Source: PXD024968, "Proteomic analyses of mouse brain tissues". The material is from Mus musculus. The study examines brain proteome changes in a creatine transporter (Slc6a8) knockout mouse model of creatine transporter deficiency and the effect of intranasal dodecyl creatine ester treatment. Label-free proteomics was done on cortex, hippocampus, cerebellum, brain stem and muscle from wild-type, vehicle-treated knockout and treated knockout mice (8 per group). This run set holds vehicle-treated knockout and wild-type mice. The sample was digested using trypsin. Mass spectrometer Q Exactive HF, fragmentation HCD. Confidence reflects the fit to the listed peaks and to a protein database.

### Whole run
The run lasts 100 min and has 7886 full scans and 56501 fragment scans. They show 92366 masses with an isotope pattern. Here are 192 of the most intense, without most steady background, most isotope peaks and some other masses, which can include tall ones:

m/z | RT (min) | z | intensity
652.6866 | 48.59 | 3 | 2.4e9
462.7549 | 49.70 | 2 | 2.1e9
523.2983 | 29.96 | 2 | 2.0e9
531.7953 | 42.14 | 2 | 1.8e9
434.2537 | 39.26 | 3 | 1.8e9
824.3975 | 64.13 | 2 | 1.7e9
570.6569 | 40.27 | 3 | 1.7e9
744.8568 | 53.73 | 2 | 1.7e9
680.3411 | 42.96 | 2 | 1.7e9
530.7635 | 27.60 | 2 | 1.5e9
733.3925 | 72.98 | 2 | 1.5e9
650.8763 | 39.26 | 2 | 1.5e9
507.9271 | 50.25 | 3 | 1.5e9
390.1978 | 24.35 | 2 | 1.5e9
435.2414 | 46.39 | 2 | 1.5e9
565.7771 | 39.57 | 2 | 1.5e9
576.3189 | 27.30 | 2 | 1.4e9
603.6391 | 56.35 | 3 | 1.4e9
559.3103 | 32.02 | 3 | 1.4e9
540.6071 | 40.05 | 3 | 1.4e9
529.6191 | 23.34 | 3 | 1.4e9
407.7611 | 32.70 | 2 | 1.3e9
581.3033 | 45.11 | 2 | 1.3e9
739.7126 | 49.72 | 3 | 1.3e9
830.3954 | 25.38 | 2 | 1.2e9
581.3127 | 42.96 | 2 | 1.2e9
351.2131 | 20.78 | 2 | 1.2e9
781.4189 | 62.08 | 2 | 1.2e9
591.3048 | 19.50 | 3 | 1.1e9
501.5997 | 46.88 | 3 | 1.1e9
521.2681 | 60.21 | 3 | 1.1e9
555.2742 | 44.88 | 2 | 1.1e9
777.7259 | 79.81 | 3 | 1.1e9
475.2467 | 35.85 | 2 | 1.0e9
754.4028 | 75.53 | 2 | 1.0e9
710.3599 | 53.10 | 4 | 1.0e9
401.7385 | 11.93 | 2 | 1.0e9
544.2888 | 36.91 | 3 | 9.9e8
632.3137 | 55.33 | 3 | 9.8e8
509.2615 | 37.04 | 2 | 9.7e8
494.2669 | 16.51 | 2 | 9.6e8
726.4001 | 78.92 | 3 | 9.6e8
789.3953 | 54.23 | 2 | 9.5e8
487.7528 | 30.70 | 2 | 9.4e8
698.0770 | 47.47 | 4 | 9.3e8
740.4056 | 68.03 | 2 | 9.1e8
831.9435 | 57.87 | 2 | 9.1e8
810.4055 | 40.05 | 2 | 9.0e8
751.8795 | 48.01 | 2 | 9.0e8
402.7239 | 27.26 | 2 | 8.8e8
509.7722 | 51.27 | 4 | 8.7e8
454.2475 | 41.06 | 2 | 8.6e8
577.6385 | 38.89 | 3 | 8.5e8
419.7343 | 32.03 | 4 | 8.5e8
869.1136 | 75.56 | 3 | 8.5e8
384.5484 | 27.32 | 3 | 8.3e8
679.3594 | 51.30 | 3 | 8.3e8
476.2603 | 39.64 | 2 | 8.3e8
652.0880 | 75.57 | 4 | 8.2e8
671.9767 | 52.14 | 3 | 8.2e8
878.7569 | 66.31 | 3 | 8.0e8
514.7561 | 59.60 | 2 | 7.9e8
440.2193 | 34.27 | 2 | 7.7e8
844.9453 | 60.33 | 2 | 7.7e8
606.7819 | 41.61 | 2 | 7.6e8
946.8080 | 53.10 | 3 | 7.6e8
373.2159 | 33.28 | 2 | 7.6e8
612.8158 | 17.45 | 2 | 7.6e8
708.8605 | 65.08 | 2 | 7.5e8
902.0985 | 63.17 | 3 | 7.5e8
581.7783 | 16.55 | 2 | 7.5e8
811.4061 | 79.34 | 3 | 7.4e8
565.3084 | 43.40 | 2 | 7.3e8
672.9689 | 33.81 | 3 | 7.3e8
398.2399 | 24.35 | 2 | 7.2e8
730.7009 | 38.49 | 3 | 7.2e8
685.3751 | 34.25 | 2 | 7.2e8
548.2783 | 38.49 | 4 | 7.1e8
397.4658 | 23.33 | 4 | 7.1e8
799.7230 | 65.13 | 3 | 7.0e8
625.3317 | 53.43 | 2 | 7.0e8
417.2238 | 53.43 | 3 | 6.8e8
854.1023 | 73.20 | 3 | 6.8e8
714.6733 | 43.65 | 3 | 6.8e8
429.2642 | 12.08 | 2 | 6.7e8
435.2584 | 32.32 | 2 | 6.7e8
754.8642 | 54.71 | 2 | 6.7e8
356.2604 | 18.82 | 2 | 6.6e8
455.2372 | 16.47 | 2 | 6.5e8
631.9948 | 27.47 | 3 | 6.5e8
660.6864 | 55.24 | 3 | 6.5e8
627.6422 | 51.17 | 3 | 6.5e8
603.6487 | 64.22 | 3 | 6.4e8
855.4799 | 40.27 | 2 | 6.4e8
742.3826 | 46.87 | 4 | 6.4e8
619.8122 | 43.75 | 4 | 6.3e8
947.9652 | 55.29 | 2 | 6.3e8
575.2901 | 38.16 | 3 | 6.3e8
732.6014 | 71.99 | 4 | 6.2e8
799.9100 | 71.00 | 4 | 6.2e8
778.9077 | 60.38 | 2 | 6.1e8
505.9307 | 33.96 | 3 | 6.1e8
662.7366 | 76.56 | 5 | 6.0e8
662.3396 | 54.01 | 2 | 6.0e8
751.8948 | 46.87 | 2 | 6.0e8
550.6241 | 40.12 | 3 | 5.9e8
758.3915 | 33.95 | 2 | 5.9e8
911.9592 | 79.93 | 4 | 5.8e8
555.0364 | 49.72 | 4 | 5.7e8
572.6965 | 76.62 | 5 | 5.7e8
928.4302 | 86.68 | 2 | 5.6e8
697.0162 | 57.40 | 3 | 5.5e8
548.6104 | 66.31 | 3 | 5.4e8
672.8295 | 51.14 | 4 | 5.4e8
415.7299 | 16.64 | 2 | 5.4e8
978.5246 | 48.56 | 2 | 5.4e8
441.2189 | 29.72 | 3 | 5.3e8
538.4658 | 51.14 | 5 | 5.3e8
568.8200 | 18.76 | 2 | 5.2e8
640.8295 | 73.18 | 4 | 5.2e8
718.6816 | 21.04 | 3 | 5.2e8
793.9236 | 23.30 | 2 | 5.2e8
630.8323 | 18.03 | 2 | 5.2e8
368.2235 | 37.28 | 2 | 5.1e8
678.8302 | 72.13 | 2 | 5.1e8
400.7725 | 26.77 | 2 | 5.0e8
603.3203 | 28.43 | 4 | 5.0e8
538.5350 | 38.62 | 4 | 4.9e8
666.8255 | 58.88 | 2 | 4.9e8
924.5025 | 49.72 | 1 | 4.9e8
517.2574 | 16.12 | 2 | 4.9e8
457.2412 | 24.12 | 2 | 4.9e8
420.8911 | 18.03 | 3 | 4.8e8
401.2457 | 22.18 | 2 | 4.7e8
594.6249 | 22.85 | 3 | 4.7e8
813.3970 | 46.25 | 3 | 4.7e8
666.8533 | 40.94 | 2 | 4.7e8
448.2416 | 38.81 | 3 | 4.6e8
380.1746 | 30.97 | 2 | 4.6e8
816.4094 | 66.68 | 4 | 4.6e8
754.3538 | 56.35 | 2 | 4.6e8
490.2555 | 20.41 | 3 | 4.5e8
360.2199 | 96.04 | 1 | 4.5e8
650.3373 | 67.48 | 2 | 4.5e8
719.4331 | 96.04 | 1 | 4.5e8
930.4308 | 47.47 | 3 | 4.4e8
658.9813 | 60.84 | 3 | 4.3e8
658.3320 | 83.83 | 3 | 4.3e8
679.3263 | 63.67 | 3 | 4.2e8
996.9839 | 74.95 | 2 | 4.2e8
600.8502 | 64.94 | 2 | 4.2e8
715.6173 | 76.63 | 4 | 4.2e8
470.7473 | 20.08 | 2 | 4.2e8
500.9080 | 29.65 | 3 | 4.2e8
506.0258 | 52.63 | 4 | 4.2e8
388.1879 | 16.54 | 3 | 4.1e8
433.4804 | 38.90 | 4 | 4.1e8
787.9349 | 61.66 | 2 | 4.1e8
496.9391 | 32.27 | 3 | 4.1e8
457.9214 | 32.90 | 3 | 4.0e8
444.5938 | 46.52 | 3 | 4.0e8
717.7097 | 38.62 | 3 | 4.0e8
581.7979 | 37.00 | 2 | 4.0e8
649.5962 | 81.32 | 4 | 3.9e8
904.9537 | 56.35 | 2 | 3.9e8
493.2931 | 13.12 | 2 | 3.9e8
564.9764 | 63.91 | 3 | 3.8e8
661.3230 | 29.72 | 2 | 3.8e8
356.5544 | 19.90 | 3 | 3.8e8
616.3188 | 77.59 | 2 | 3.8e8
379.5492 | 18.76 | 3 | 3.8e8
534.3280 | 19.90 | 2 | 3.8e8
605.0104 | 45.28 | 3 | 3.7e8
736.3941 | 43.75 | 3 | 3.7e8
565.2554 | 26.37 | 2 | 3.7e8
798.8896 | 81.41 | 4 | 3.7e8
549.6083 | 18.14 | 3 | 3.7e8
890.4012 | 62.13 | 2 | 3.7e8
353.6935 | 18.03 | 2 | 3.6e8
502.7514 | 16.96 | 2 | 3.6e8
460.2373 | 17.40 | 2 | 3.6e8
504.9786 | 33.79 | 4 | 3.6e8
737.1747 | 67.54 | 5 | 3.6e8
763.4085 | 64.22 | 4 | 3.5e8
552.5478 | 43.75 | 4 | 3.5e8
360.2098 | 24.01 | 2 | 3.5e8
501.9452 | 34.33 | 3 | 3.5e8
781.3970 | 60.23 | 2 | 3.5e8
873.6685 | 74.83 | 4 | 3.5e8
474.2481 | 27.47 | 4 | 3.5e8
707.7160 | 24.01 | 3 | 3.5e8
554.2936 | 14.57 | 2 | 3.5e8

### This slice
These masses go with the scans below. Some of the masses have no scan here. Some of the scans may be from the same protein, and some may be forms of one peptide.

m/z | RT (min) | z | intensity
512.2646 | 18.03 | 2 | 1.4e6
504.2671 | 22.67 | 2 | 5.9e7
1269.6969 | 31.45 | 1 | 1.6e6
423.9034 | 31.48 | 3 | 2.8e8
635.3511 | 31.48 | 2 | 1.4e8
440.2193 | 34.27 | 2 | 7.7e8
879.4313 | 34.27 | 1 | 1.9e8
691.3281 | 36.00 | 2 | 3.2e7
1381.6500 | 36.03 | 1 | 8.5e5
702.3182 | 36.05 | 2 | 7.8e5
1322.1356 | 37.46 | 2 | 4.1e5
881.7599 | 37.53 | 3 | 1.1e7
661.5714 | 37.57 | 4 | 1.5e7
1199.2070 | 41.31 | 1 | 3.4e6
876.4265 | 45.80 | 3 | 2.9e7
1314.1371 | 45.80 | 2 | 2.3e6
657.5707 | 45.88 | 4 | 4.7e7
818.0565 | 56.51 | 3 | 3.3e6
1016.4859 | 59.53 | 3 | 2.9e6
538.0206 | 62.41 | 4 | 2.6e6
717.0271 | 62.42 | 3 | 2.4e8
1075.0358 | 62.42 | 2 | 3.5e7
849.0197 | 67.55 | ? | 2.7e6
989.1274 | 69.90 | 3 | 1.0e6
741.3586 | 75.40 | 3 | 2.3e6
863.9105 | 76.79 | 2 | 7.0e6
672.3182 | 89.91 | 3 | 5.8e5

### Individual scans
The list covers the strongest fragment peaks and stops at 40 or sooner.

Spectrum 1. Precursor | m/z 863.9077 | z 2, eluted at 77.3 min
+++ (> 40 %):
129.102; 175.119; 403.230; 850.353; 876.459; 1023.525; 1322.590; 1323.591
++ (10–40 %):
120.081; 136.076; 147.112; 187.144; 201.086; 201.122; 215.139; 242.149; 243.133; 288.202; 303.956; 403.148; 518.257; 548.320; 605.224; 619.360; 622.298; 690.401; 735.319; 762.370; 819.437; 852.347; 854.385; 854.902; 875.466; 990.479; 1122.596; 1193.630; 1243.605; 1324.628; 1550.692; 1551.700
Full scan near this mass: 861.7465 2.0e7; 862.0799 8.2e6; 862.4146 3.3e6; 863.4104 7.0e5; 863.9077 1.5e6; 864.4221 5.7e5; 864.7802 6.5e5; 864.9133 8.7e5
Fragment ions:
120.081	imm F
136.076	imm Y
175.119	y1+
201.086	int. AE
288.202	y2+
403.148	b4+
548.320	y4+
605.224	b6+
619.360	y5+
690.401	y6+
819.437	y7+
854.902	precursor-H2O++
876.459	y8+
1023.525	y9+
1122.596	y10+
1193.630	y11+
Best match: SDAEMAVFGEAAPYLR
Posterior probability: 99%
Protein: Myosin-4 (Myh4, Q5SX39) (or a close relative)

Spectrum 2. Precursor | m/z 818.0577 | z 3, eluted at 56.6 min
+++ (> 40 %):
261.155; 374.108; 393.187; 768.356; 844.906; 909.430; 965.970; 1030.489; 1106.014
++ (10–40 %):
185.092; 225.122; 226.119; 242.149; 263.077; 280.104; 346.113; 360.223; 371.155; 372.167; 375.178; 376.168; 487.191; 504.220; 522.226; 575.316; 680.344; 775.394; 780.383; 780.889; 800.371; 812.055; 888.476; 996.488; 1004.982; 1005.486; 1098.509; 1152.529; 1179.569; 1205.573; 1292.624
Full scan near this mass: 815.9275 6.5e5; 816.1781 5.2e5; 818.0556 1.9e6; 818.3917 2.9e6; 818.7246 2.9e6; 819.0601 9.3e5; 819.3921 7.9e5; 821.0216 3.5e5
Fragment ions:
261.155	y2+
360.223	y3+
375.178	b3-H2O+
393.187	b3+
504.220	b4-H2O+
522.226	b4+
575.316	y5+
680.344	y12++
775.394	y7+
780.383	y14++
780.889	y14++ M+1
812.055	precursor-H2O+++
844.906	y15++
888.476	y8+
909.430	y16++
965.970	y17++
1030.489	y18++
Best match: [+27.9949]-VQHELEEAEERADIAESQVNK
Posterior probability: 85%
Protein: a variant or close relative of Myosin-4 (Myh4, Q5SX39)

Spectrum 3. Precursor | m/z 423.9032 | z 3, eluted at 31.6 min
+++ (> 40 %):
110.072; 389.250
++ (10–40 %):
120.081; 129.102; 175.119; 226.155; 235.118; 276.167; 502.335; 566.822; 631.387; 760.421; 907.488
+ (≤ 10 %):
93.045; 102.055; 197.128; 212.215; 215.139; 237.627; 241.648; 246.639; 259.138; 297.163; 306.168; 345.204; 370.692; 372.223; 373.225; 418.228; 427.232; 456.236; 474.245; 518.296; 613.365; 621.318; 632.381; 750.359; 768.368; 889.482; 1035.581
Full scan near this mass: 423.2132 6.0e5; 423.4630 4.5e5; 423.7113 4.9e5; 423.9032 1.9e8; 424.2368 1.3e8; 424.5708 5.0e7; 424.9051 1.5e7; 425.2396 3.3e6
Fragment ions:
102.055	imm E
110.072	imm H
120.081	imm F
175.119	y1+
197.128	int. LT-H2O
215.139	int. LT
226.155	int. PK
235.118	b2+
246.639	b4-H2O++
259.138	y2-NH3+
276.167	y2+
345.204	b3-H2O+
372.223	y3-NH3+
373.225	int. PKF
389.250	y3+
418.228	precursor-NH3+++
502.335	y4+
518.296	y8++
566.822	y9++
613.365	y5-H2O+
621.318	b5-H2O+
750.359	b6-H2O+
760.421	y6+
768.368	b6+
889.482	y7-H2O+
907.488	y7+
1035.581	y8+
Best match: HPKFEEILTR
Posterior probability: 99%
Protein: Creatine kinase M-type (Ckm, P07310)

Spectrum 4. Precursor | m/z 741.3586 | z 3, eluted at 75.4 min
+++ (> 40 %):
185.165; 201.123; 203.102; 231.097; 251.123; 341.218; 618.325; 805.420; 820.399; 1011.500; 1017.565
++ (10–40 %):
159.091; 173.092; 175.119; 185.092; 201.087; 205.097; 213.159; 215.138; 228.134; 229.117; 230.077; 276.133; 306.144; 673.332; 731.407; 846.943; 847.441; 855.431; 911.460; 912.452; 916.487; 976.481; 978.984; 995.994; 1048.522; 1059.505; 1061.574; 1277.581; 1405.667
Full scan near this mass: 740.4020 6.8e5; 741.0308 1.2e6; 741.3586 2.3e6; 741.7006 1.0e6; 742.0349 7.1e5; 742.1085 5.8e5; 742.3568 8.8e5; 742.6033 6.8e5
Fragment ions:
203.102	a2+
228.134	y4++
231.097	b2+
341.218	y3+
673.332	y6+
820.399	y7+
995.994	y19++
1277.581	y11+
1405.667	y12+
Best match: TEGGATVTVKDDQVFSMNPPK as its M+1 isotope
Posterior probability: 85%
Protein: Myosin-4 (Myh4, Q5SX39)

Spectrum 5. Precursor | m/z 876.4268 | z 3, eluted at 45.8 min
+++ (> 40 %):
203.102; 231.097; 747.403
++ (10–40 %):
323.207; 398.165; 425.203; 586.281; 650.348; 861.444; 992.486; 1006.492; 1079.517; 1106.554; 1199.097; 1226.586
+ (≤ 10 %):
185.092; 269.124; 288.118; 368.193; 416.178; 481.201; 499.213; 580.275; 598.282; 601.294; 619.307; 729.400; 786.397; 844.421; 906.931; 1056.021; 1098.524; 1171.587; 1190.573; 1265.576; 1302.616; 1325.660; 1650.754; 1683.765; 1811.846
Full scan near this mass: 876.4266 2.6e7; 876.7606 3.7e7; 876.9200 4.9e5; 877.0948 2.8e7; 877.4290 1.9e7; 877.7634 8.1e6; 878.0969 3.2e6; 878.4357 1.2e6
Fragment ions:
203.102	a2+
231.097	b2+
288.118	b3+
323.207	int. PPK
398.165	b5-H2O+
416.178	b5+
425.203	y3+
499.213	b6-H2O+
598.282	b7-H2O+
601.294	int. PPKYD
650.348	y5+
747.403	y6+
844.421	y7-NH3+
861.444	y7+
992.486	y8+
1006.492	y17++
1056.021	y18++
1079.517	y9+
1106.554	y19++
1190.573	y22-NH3++
1199.097	y22++
1226.586	y10+
1302.616	b13+
1325.660	y11+
1683.765	y14+
1811.846	y15+
Best match: TEGGATVTVKDDQVFSMNPPKYDK
Posterior probability: 99%
Protein: Myosin-4 (Myh4, Q5SX39)

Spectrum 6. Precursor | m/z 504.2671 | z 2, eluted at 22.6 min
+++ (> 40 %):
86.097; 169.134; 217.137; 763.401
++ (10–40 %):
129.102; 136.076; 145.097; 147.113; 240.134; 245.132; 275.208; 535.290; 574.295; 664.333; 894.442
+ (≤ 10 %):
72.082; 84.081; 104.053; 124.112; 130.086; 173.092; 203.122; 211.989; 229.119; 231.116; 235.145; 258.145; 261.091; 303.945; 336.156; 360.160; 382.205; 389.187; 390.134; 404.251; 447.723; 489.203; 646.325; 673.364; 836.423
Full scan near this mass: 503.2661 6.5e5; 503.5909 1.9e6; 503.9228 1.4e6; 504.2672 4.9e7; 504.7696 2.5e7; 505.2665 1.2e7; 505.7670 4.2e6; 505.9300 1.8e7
Fragment ions:
72.082	imm V
84.081	imm K-NH3
86.097	imm L/I
104.053	imm M
129.102	y1-H2O+
130.086	y1-NH3+
147.113	y1+
203.122	int. MV-CO
217.137	a2+
229.119	int. VE
231.116	int. MV
240.134	int. EK-H2O
245.132	b2+
258.145	int. EK
261.091	int. EM
275.208	y2+
360.160	int. MVE
382.205	y6++
389.187	int. MEK
390.134	int. EME
404.251	y3+
447.723	y7++
489.203	int. VEME
535.290	y4+
646.325	y5-H2O+
664.333	y5+
763.401	y6+
894.442	y7+
Best match: LMVEMEKK
Posterior probability: 99%
Protein: Creatine kinase M-type (Ckm, P07310)

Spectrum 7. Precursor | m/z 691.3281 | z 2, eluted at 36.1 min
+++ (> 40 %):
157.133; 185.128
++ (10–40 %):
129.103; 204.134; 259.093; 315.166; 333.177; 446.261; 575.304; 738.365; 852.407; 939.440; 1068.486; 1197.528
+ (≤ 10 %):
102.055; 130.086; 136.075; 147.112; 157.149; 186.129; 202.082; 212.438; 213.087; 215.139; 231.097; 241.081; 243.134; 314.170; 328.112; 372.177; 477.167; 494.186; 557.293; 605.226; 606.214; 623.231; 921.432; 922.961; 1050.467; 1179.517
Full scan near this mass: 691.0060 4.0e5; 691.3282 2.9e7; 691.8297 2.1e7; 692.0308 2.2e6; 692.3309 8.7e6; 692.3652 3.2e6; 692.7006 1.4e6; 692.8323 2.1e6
Fragment ions:
102.055	imm E
129.103	y1-H2O+
130.086	y1-NH3+
136.075	imm Y
147.112	y1+
157.133	a2+
185.128	b2+
202.082	int. SN
204.134	y2+
215.139	int. LE-CO
231.097	int. EE-CO
241.081	int. EE-H2O
243.134	int. LE
259.093	int. EE
314.170	b3+
315.166	y3-H2O+
333.177	y3+
372.177	int. LEE
446.261	y4+
494.186	int. ESNY
557.293	y5-H2O+
575.304	y5+
738.365	y6+
852.407	y7+
921.432	y8-H2O+
939.440	y8+
1050.467	y9-H2O+
1068.486	y9+
1179.517	y10-H2O+
1197.528	y10+
Best match: ALEESNYELEGK
Posterior probability: 99%
Protein: Keratin, type I cytoskeletal 10 (KRT10, P13645, Homo sapiens) (or a close relative), a common contaminant

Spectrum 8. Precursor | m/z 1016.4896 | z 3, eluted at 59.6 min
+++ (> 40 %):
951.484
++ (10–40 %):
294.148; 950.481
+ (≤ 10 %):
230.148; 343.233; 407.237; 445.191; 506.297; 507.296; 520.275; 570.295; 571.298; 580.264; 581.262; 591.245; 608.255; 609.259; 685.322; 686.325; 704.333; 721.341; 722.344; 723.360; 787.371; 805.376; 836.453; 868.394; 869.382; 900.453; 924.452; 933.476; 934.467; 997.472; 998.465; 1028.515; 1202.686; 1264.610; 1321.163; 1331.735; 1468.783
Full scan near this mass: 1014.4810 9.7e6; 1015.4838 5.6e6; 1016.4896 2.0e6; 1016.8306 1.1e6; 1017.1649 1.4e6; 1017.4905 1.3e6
Fragment ions:
520.275	b4+
1202.686	y10+
1264.610	y21++
1321.163	y22++
1331.735	y11+
1468.783	y12+
Best match: YDKIEDMAMMTHLHEPAVLYNLKER
Posterior probability: 60%
Protein: Myosin-4 (Myh4, Q5SX39) (or a close relative), if the peptide is right

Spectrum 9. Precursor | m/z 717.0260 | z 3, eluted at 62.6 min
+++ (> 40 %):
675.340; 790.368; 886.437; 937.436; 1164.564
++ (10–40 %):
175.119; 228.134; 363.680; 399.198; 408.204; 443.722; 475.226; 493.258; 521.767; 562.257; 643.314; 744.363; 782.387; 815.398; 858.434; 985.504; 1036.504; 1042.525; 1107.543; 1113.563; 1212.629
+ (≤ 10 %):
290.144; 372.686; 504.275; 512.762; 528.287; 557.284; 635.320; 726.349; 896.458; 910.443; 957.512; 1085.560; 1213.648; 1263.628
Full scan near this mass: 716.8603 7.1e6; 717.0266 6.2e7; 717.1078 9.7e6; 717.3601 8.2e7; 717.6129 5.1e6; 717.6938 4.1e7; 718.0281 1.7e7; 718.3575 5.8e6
Fragment ions:
175.119	y1+
228.134	int. AVG
290.144	y2+
363.680	b8-H2O++
372.686	b8++
399.198	b9-H2O++
408.204	b9++
443.722	b10++
475.226	y4+
493.258	b11++
512.762	b12-H2O++
521.767	b12++
528.287	b6+
557.284	b13++
562.257	y5+
643.314	b7+
675.340	y6+
726.349	b8-H2O+
744.363	b8+
790.368	y7+
815.398	b9+
886.437	b10+
937.436	y8+
957.512	a11+
985.504	b11+
1036.504	y9+
1042.525	b12+
1107.543	y10+
1113.563	b13+
1164.564	y11+
1212.629	b14+
1263.628	y12+
Best match: RGTGGVDTAAVGAVFDISNADR
Posterior probability: 99%
Protein: Creatine kinase M-type (Ckm, P07310)

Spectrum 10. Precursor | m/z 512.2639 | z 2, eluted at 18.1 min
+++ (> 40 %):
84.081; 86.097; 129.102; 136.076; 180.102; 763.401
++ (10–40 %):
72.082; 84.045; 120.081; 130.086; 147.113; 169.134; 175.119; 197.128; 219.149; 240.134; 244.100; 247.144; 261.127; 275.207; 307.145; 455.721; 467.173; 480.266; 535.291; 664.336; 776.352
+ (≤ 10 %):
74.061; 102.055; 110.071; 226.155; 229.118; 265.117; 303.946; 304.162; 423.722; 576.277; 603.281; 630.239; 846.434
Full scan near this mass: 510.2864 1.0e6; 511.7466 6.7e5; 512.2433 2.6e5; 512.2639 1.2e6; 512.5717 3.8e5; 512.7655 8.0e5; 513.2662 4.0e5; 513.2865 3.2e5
Against scan 6, this peptide measures about 15.99 Da heavier. The peaks in common include scan 6's y1+, y2+, y4+, y5+ and y6+. Shifted by that mass, divided by the ion's charge: scan 6's b2+ to 261.127, y7++ to 455.721.
Fragment ions:
72.082	imm V
84.045	imm E-H2O
84.081	imm K-NH3
86.097	imm L/I
102.055	imm E
129.102	y1-H2O+
130.086	y1-NH3+
147.113	y1+
197.128	b2-CH4SO+
261.127	b2+
275.207	y2+
423.722	y7-CH4SO++
455.721	y7++
480.266	precursor-CH4SO++
535.291	y4+
664.336	y5+
763.401	y6+
846.434	y7-CH4SO+
Best match: LM[+15.9949]VEMEKK
Posterior probability: 99%
Protein: Creatine kinase M-type (Ckm, P07310)

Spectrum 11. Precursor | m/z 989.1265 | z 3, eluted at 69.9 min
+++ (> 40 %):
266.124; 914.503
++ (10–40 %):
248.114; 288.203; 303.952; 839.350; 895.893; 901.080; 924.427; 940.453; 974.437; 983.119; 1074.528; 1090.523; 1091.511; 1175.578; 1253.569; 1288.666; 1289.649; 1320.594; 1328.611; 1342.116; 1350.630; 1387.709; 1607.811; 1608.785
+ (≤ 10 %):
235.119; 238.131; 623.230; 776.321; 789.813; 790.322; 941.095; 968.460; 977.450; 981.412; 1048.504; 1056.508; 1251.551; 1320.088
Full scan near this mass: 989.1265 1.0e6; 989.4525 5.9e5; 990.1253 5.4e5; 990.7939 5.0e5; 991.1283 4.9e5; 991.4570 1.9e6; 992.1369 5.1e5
Fragment ions:
235.119	int. HP
238.131	a3+
248.114	b3-H2O+
266.124	b3+
288.203	y2+
623.230	b10++
789.813	b13++
839.350	b14++
895.893	b15++
914.503	y9+
983.119	precursor-H2O+++
1056.508	y10-H2O+
1074.528	y10+
1175.578	y11+
1251.551	b22-H2O++
1288.666	y12+
1342.116	y23-NH3++
1350.630	y23++
1387.709	y13+
1607.811	y15+
Best match: AGHPFMWNEHLGYVLTC[+57.0215]PSNLGTGLR, carrying a potassium ion in place of a proton (+37.956 Da) at an undetermined site
Posterior probability: 40%
Protein: Creatine kinase M-type (Ckm, P07310), if the peptide is right

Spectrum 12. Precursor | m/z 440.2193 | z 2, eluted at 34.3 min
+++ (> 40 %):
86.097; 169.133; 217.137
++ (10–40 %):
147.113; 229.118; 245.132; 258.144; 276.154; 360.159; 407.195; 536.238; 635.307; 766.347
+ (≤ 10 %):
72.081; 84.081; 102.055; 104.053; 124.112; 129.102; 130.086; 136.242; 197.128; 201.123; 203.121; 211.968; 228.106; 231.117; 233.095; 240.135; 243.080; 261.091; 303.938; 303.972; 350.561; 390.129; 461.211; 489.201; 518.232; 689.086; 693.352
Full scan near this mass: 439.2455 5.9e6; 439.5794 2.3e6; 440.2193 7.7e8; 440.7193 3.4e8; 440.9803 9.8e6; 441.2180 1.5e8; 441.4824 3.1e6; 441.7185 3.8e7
Compared with scan 6, this peptide measures about 128.10 Da lighter. Shared peaks include that scan's b2+ and y1+. Moved by the same mass: scan 6's y3+ to 276.154 (y2+ here), y4+ to 407.195 (y3+ here), y5+ to 536.238 (y4+ here), y6+ to 635.307 (y5+ here), y7+ to 766.347 (y6+ here).
Fragment ions:
72.081	imm V
84.081	imm K-NH3
86.097	imm L/I
102.055	imm E
104.053	imm M
129.102	y1-H2O+
130.086	y1-NH3+
147.113	y1+
201.123	int. VE-CO
203.121	int. MV-CO
217.137	a2+
229.118	int. VE
231.117	int. MV
233.095	int. EM-CO
243.080	int. EM-H2O
245.132	b2+
258.144	y2-H2O+
261.091	int. EM
276.154	y2+
360.159	int. MVE
407.195	y3+
489.201	int. VEME
518.232	y4-H2O+
536.238	y4+
635.307	y5+
766.347	y6+
Best match: LMVEMEK
Posterior probability: 99%
Protein: Creatine kinase M-type (Ckm, P07310)

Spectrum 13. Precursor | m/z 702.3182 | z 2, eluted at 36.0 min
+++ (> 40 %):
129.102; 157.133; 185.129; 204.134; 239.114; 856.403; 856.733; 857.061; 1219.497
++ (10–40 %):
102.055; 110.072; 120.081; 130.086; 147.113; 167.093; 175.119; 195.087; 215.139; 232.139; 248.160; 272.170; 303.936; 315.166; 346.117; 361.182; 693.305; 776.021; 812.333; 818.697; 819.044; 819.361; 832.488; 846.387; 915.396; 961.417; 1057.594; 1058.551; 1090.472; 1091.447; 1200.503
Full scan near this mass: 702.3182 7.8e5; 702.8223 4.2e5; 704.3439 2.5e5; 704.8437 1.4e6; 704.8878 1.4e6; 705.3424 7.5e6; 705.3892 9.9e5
Fragment ions:
102.055	imm E
129.102	y1-H2O+
130.086	y1-NH3+
147.113	y1+
157.133	a2+
185.129	b2+
204.134	y2+
693.305	precursor-H2O++
961.417	y8+
1090.472	y9+
1200.503	b10+
1219.497	y10+
Best match: ALEESNYELEGK + a sodium ion in place of a proton (+21.982 Da) (site open)
Posterior probability: 40%
Protein: Keratin, type I cytoskeletal 10 (KRT10, P13645, Homo sapiens) (or a close relative), a common contaminant, if the peptide is right

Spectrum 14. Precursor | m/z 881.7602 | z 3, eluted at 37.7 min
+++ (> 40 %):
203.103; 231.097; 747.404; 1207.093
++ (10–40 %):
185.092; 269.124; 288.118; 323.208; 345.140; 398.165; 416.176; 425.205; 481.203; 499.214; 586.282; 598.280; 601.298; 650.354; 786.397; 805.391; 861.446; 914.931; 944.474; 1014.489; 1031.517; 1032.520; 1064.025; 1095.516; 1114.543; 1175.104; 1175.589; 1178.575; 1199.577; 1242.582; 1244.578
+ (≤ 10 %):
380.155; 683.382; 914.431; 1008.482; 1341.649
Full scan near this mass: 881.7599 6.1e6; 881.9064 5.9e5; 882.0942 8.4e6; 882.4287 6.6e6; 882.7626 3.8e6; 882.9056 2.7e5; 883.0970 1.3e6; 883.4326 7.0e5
Compared with scan 5, the neutral mass is about 16.00 Da heavier. The peaks in common include that scan's b2+, b3+, b5+, y3+, y5+, y6+ and y7+. Moved by the same mass, divided by the ion's charge: that scan's y8+ to 1008.482, y9+ to 1095.516, y10+ to 1242.582, y11+ to 1341.649, y17++ to 1014.489.
Fragment ions:
203.103	a2+
231.097	b2+
288.118	b3+
323.208	int. PPK
345.140	b4+
398.165	b5-H2O+
416.176	b5+
425.205	y3+
499.214	b6-H2O+
598.280	b7-H2O+
601.298	int. PPKYD
650.354	y5+
747.404	y6+
861.446	y7+
914.431	y15++
914.931	y15++ M+1
1008.482	y8+
1014.489	y17++
1031.517	y9-CH4SO+
1032.520	y9-CH4SO+ M+1
1064.025	y18++
1095.516	y9+
1114.543	y19++
1178.575	y21++
1207.093	y22++
1242.582	y10+
1341.649	y11+
Best match: TEGGATVTVKDDQVFSM[+15.9949]NPPKYDK
Posterior probability: 99%
Protein: Myosin-4 (Myh4, Q5SX39)

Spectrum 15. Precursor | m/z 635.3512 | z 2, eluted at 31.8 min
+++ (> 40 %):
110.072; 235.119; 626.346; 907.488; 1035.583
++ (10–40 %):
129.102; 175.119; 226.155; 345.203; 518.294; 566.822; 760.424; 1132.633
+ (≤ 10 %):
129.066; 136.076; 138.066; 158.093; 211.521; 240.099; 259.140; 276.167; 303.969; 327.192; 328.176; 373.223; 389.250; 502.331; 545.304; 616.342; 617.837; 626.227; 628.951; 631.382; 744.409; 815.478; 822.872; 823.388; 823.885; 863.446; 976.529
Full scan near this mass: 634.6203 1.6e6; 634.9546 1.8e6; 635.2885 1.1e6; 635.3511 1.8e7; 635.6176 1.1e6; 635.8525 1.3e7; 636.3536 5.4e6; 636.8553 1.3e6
Same neutral mass as scan 3, at another charge and at about the same time. Shared peaks include scan 3's y2+, y3+, y4+, y6+, y7+, y8+, y8++ and y9++.
Fragment ions:
110.072	imm H
158.093	y1-NH3+
175.119	y1+
226.155	int. PK
235.119	b2+
259.140	y2-NH3+
276.167	y2+
345.203	b3-H2O+
373.223	int. PKF
389.250	y3+
502.331	y4+
518.294	y8++
566.822	y9++
626.346	precursor-H2O++
631.382	y5+
760.424	y6+
863.446	b7-H2O+
907.488	y7+
976.529	b8-H2O+
1035.583	y8+
1132.633	y9+
Best match: HPKFEEILTR
Posterior probability: 99%
Protein: Creatine kinase M-type (Ckm, P07310)

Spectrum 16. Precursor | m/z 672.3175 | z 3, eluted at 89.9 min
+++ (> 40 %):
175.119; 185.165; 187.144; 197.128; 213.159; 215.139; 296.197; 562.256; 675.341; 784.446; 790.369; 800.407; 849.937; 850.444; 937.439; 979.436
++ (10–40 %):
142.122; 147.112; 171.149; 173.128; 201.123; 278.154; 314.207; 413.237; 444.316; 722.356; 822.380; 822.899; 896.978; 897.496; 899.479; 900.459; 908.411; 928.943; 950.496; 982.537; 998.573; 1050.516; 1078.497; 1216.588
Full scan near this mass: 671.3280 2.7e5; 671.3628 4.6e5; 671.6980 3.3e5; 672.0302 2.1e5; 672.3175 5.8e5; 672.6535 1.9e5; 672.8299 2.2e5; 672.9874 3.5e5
Fragment ions:
175.119	y1+
562.256	y5+
675.341	y6+
790.369	y7+
822.380	y16++
908.411	b11+
928.943	y19++
937.439	y8+
979.436	b12+
1050.516	a13+
1078.497	b13+
Best match: GTGGVDTAAVGAVFDISNADR and a sodium ion in place of a proton (+21.982 Da), position not fixed by the fragments
Posterior probability: 40%
Protein: Creatine kinase M-type (Ckm, P07310), if the peptide is right

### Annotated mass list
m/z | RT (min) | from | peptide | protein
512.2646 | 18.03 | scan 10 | LM[+15.9949]VEMEKK | Ckm
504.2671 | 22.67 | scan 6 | LMVEMEKK | Ckm
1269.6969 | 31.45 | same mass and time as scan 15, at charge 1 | HPKFEEILTR | Ckm
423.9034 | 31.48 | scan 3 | HPKFEEILTR | Ckm
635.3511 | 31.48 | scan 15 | HPKFEEILTR | Ckm
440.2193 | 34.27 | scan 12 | LMVEMEK | Ckm
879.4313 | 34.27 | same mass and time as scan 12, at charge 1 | LMVEMEK | Ckm
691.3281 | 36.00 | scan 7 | ALEESNYELEGK | KRT10 of Homo sapiens (or a close relative), a contaminant
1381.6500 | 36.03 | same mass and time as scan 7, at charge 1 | ALEESNYELEGK | KRT10 of Homo sapiens (or a close relative), a contaminant
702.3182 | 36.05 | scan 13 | ALEESNYELEGK plus a sodium ion in place of a proton (+21.982 Da), site not determined (only a guess) | KRT10 of Homo sapiens (or a close relative), a contaminant, if the peptide is right
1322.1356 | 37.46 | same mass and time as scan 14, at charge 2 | TEGGATVTVKDDQVFSM[+15.9949]NPPKYDK | Myh4
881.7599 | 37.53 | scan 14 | TEGGATVTVKDDQVFSM[+15.9949]NPPKYDK | Myh4
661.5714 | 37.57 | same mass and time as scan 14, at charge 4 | TEGGATVTVKDDQVFSM[+15.9949]NPPKYDK | Myh4
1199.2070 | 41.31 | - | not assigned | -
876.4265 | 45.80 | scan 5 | TEGGATVTVKDDQVFSMNPPKYDK | Myh4
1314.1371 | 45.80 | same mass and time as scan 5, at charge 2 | TEGGATVTVKDDQVFSMNPPKYDK | Myh4
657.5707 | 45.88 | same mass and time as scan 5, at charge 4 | TEGGATVTVKDDQVFSMNPPKYDK | Myh4
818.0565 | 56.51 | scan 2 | [+27.9949]-VQHELEEAEERADIAESQVNK | a variant or close relative of Myh4
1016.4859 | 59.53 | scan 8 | YDKIEDMAMMTHLHEPAVLYNLKER (uncertain) | Myh4 (or a close relative), if the peptide is right
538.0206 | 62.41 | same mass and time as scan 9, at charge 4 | RGTGGVDTAAVGAVFDISNADR | Ckm
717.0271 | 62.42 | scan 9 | RGTGGVDTAAVGAVFDISNADR | Ckm
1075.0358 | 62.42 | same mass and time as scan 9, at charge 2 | RGTGGVDTAAVGAVFDISNADR | Ckm
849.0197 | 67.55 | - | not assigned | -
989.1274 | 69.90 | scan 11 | AGHPFMWNEHLGYVLTC[+57.0215]PSNLGTGLR plus a potassium ion in place of a proton (+37.956 Da), site not determined (only a guess) | Ckm, if the peptide is right
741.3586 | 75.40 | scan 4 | TEGGATVTVKDDQVFSMNPPK as its M+1 isotope | Myh4
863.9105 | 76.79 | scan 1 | SDAEMAVFGEAAPYLR | Myh4 (or a close relative)
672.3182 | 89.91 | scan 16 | GTGGVDTAAVGAVFDISNADR + a sodium ion in place of a proton (+21.982 Da) (site open) (only a guess) | Ckm, if the peptide is right

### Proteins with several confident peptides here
- Scans 1, 2, 4, 5 and 14: 4 peptides of Myosin-4 (Myh4, Q5SX39) or of its close relatives. Scan 8 may belong here too.
- Scans 3, 6, 9, 10, 12 and 15: 4 peptides of Creatine kinase M-type (Ckm, P07310). These scans cover residues 305-314, 320-341 and 359-366 of its 381 residues. Scans 11 and 16 may belong here too.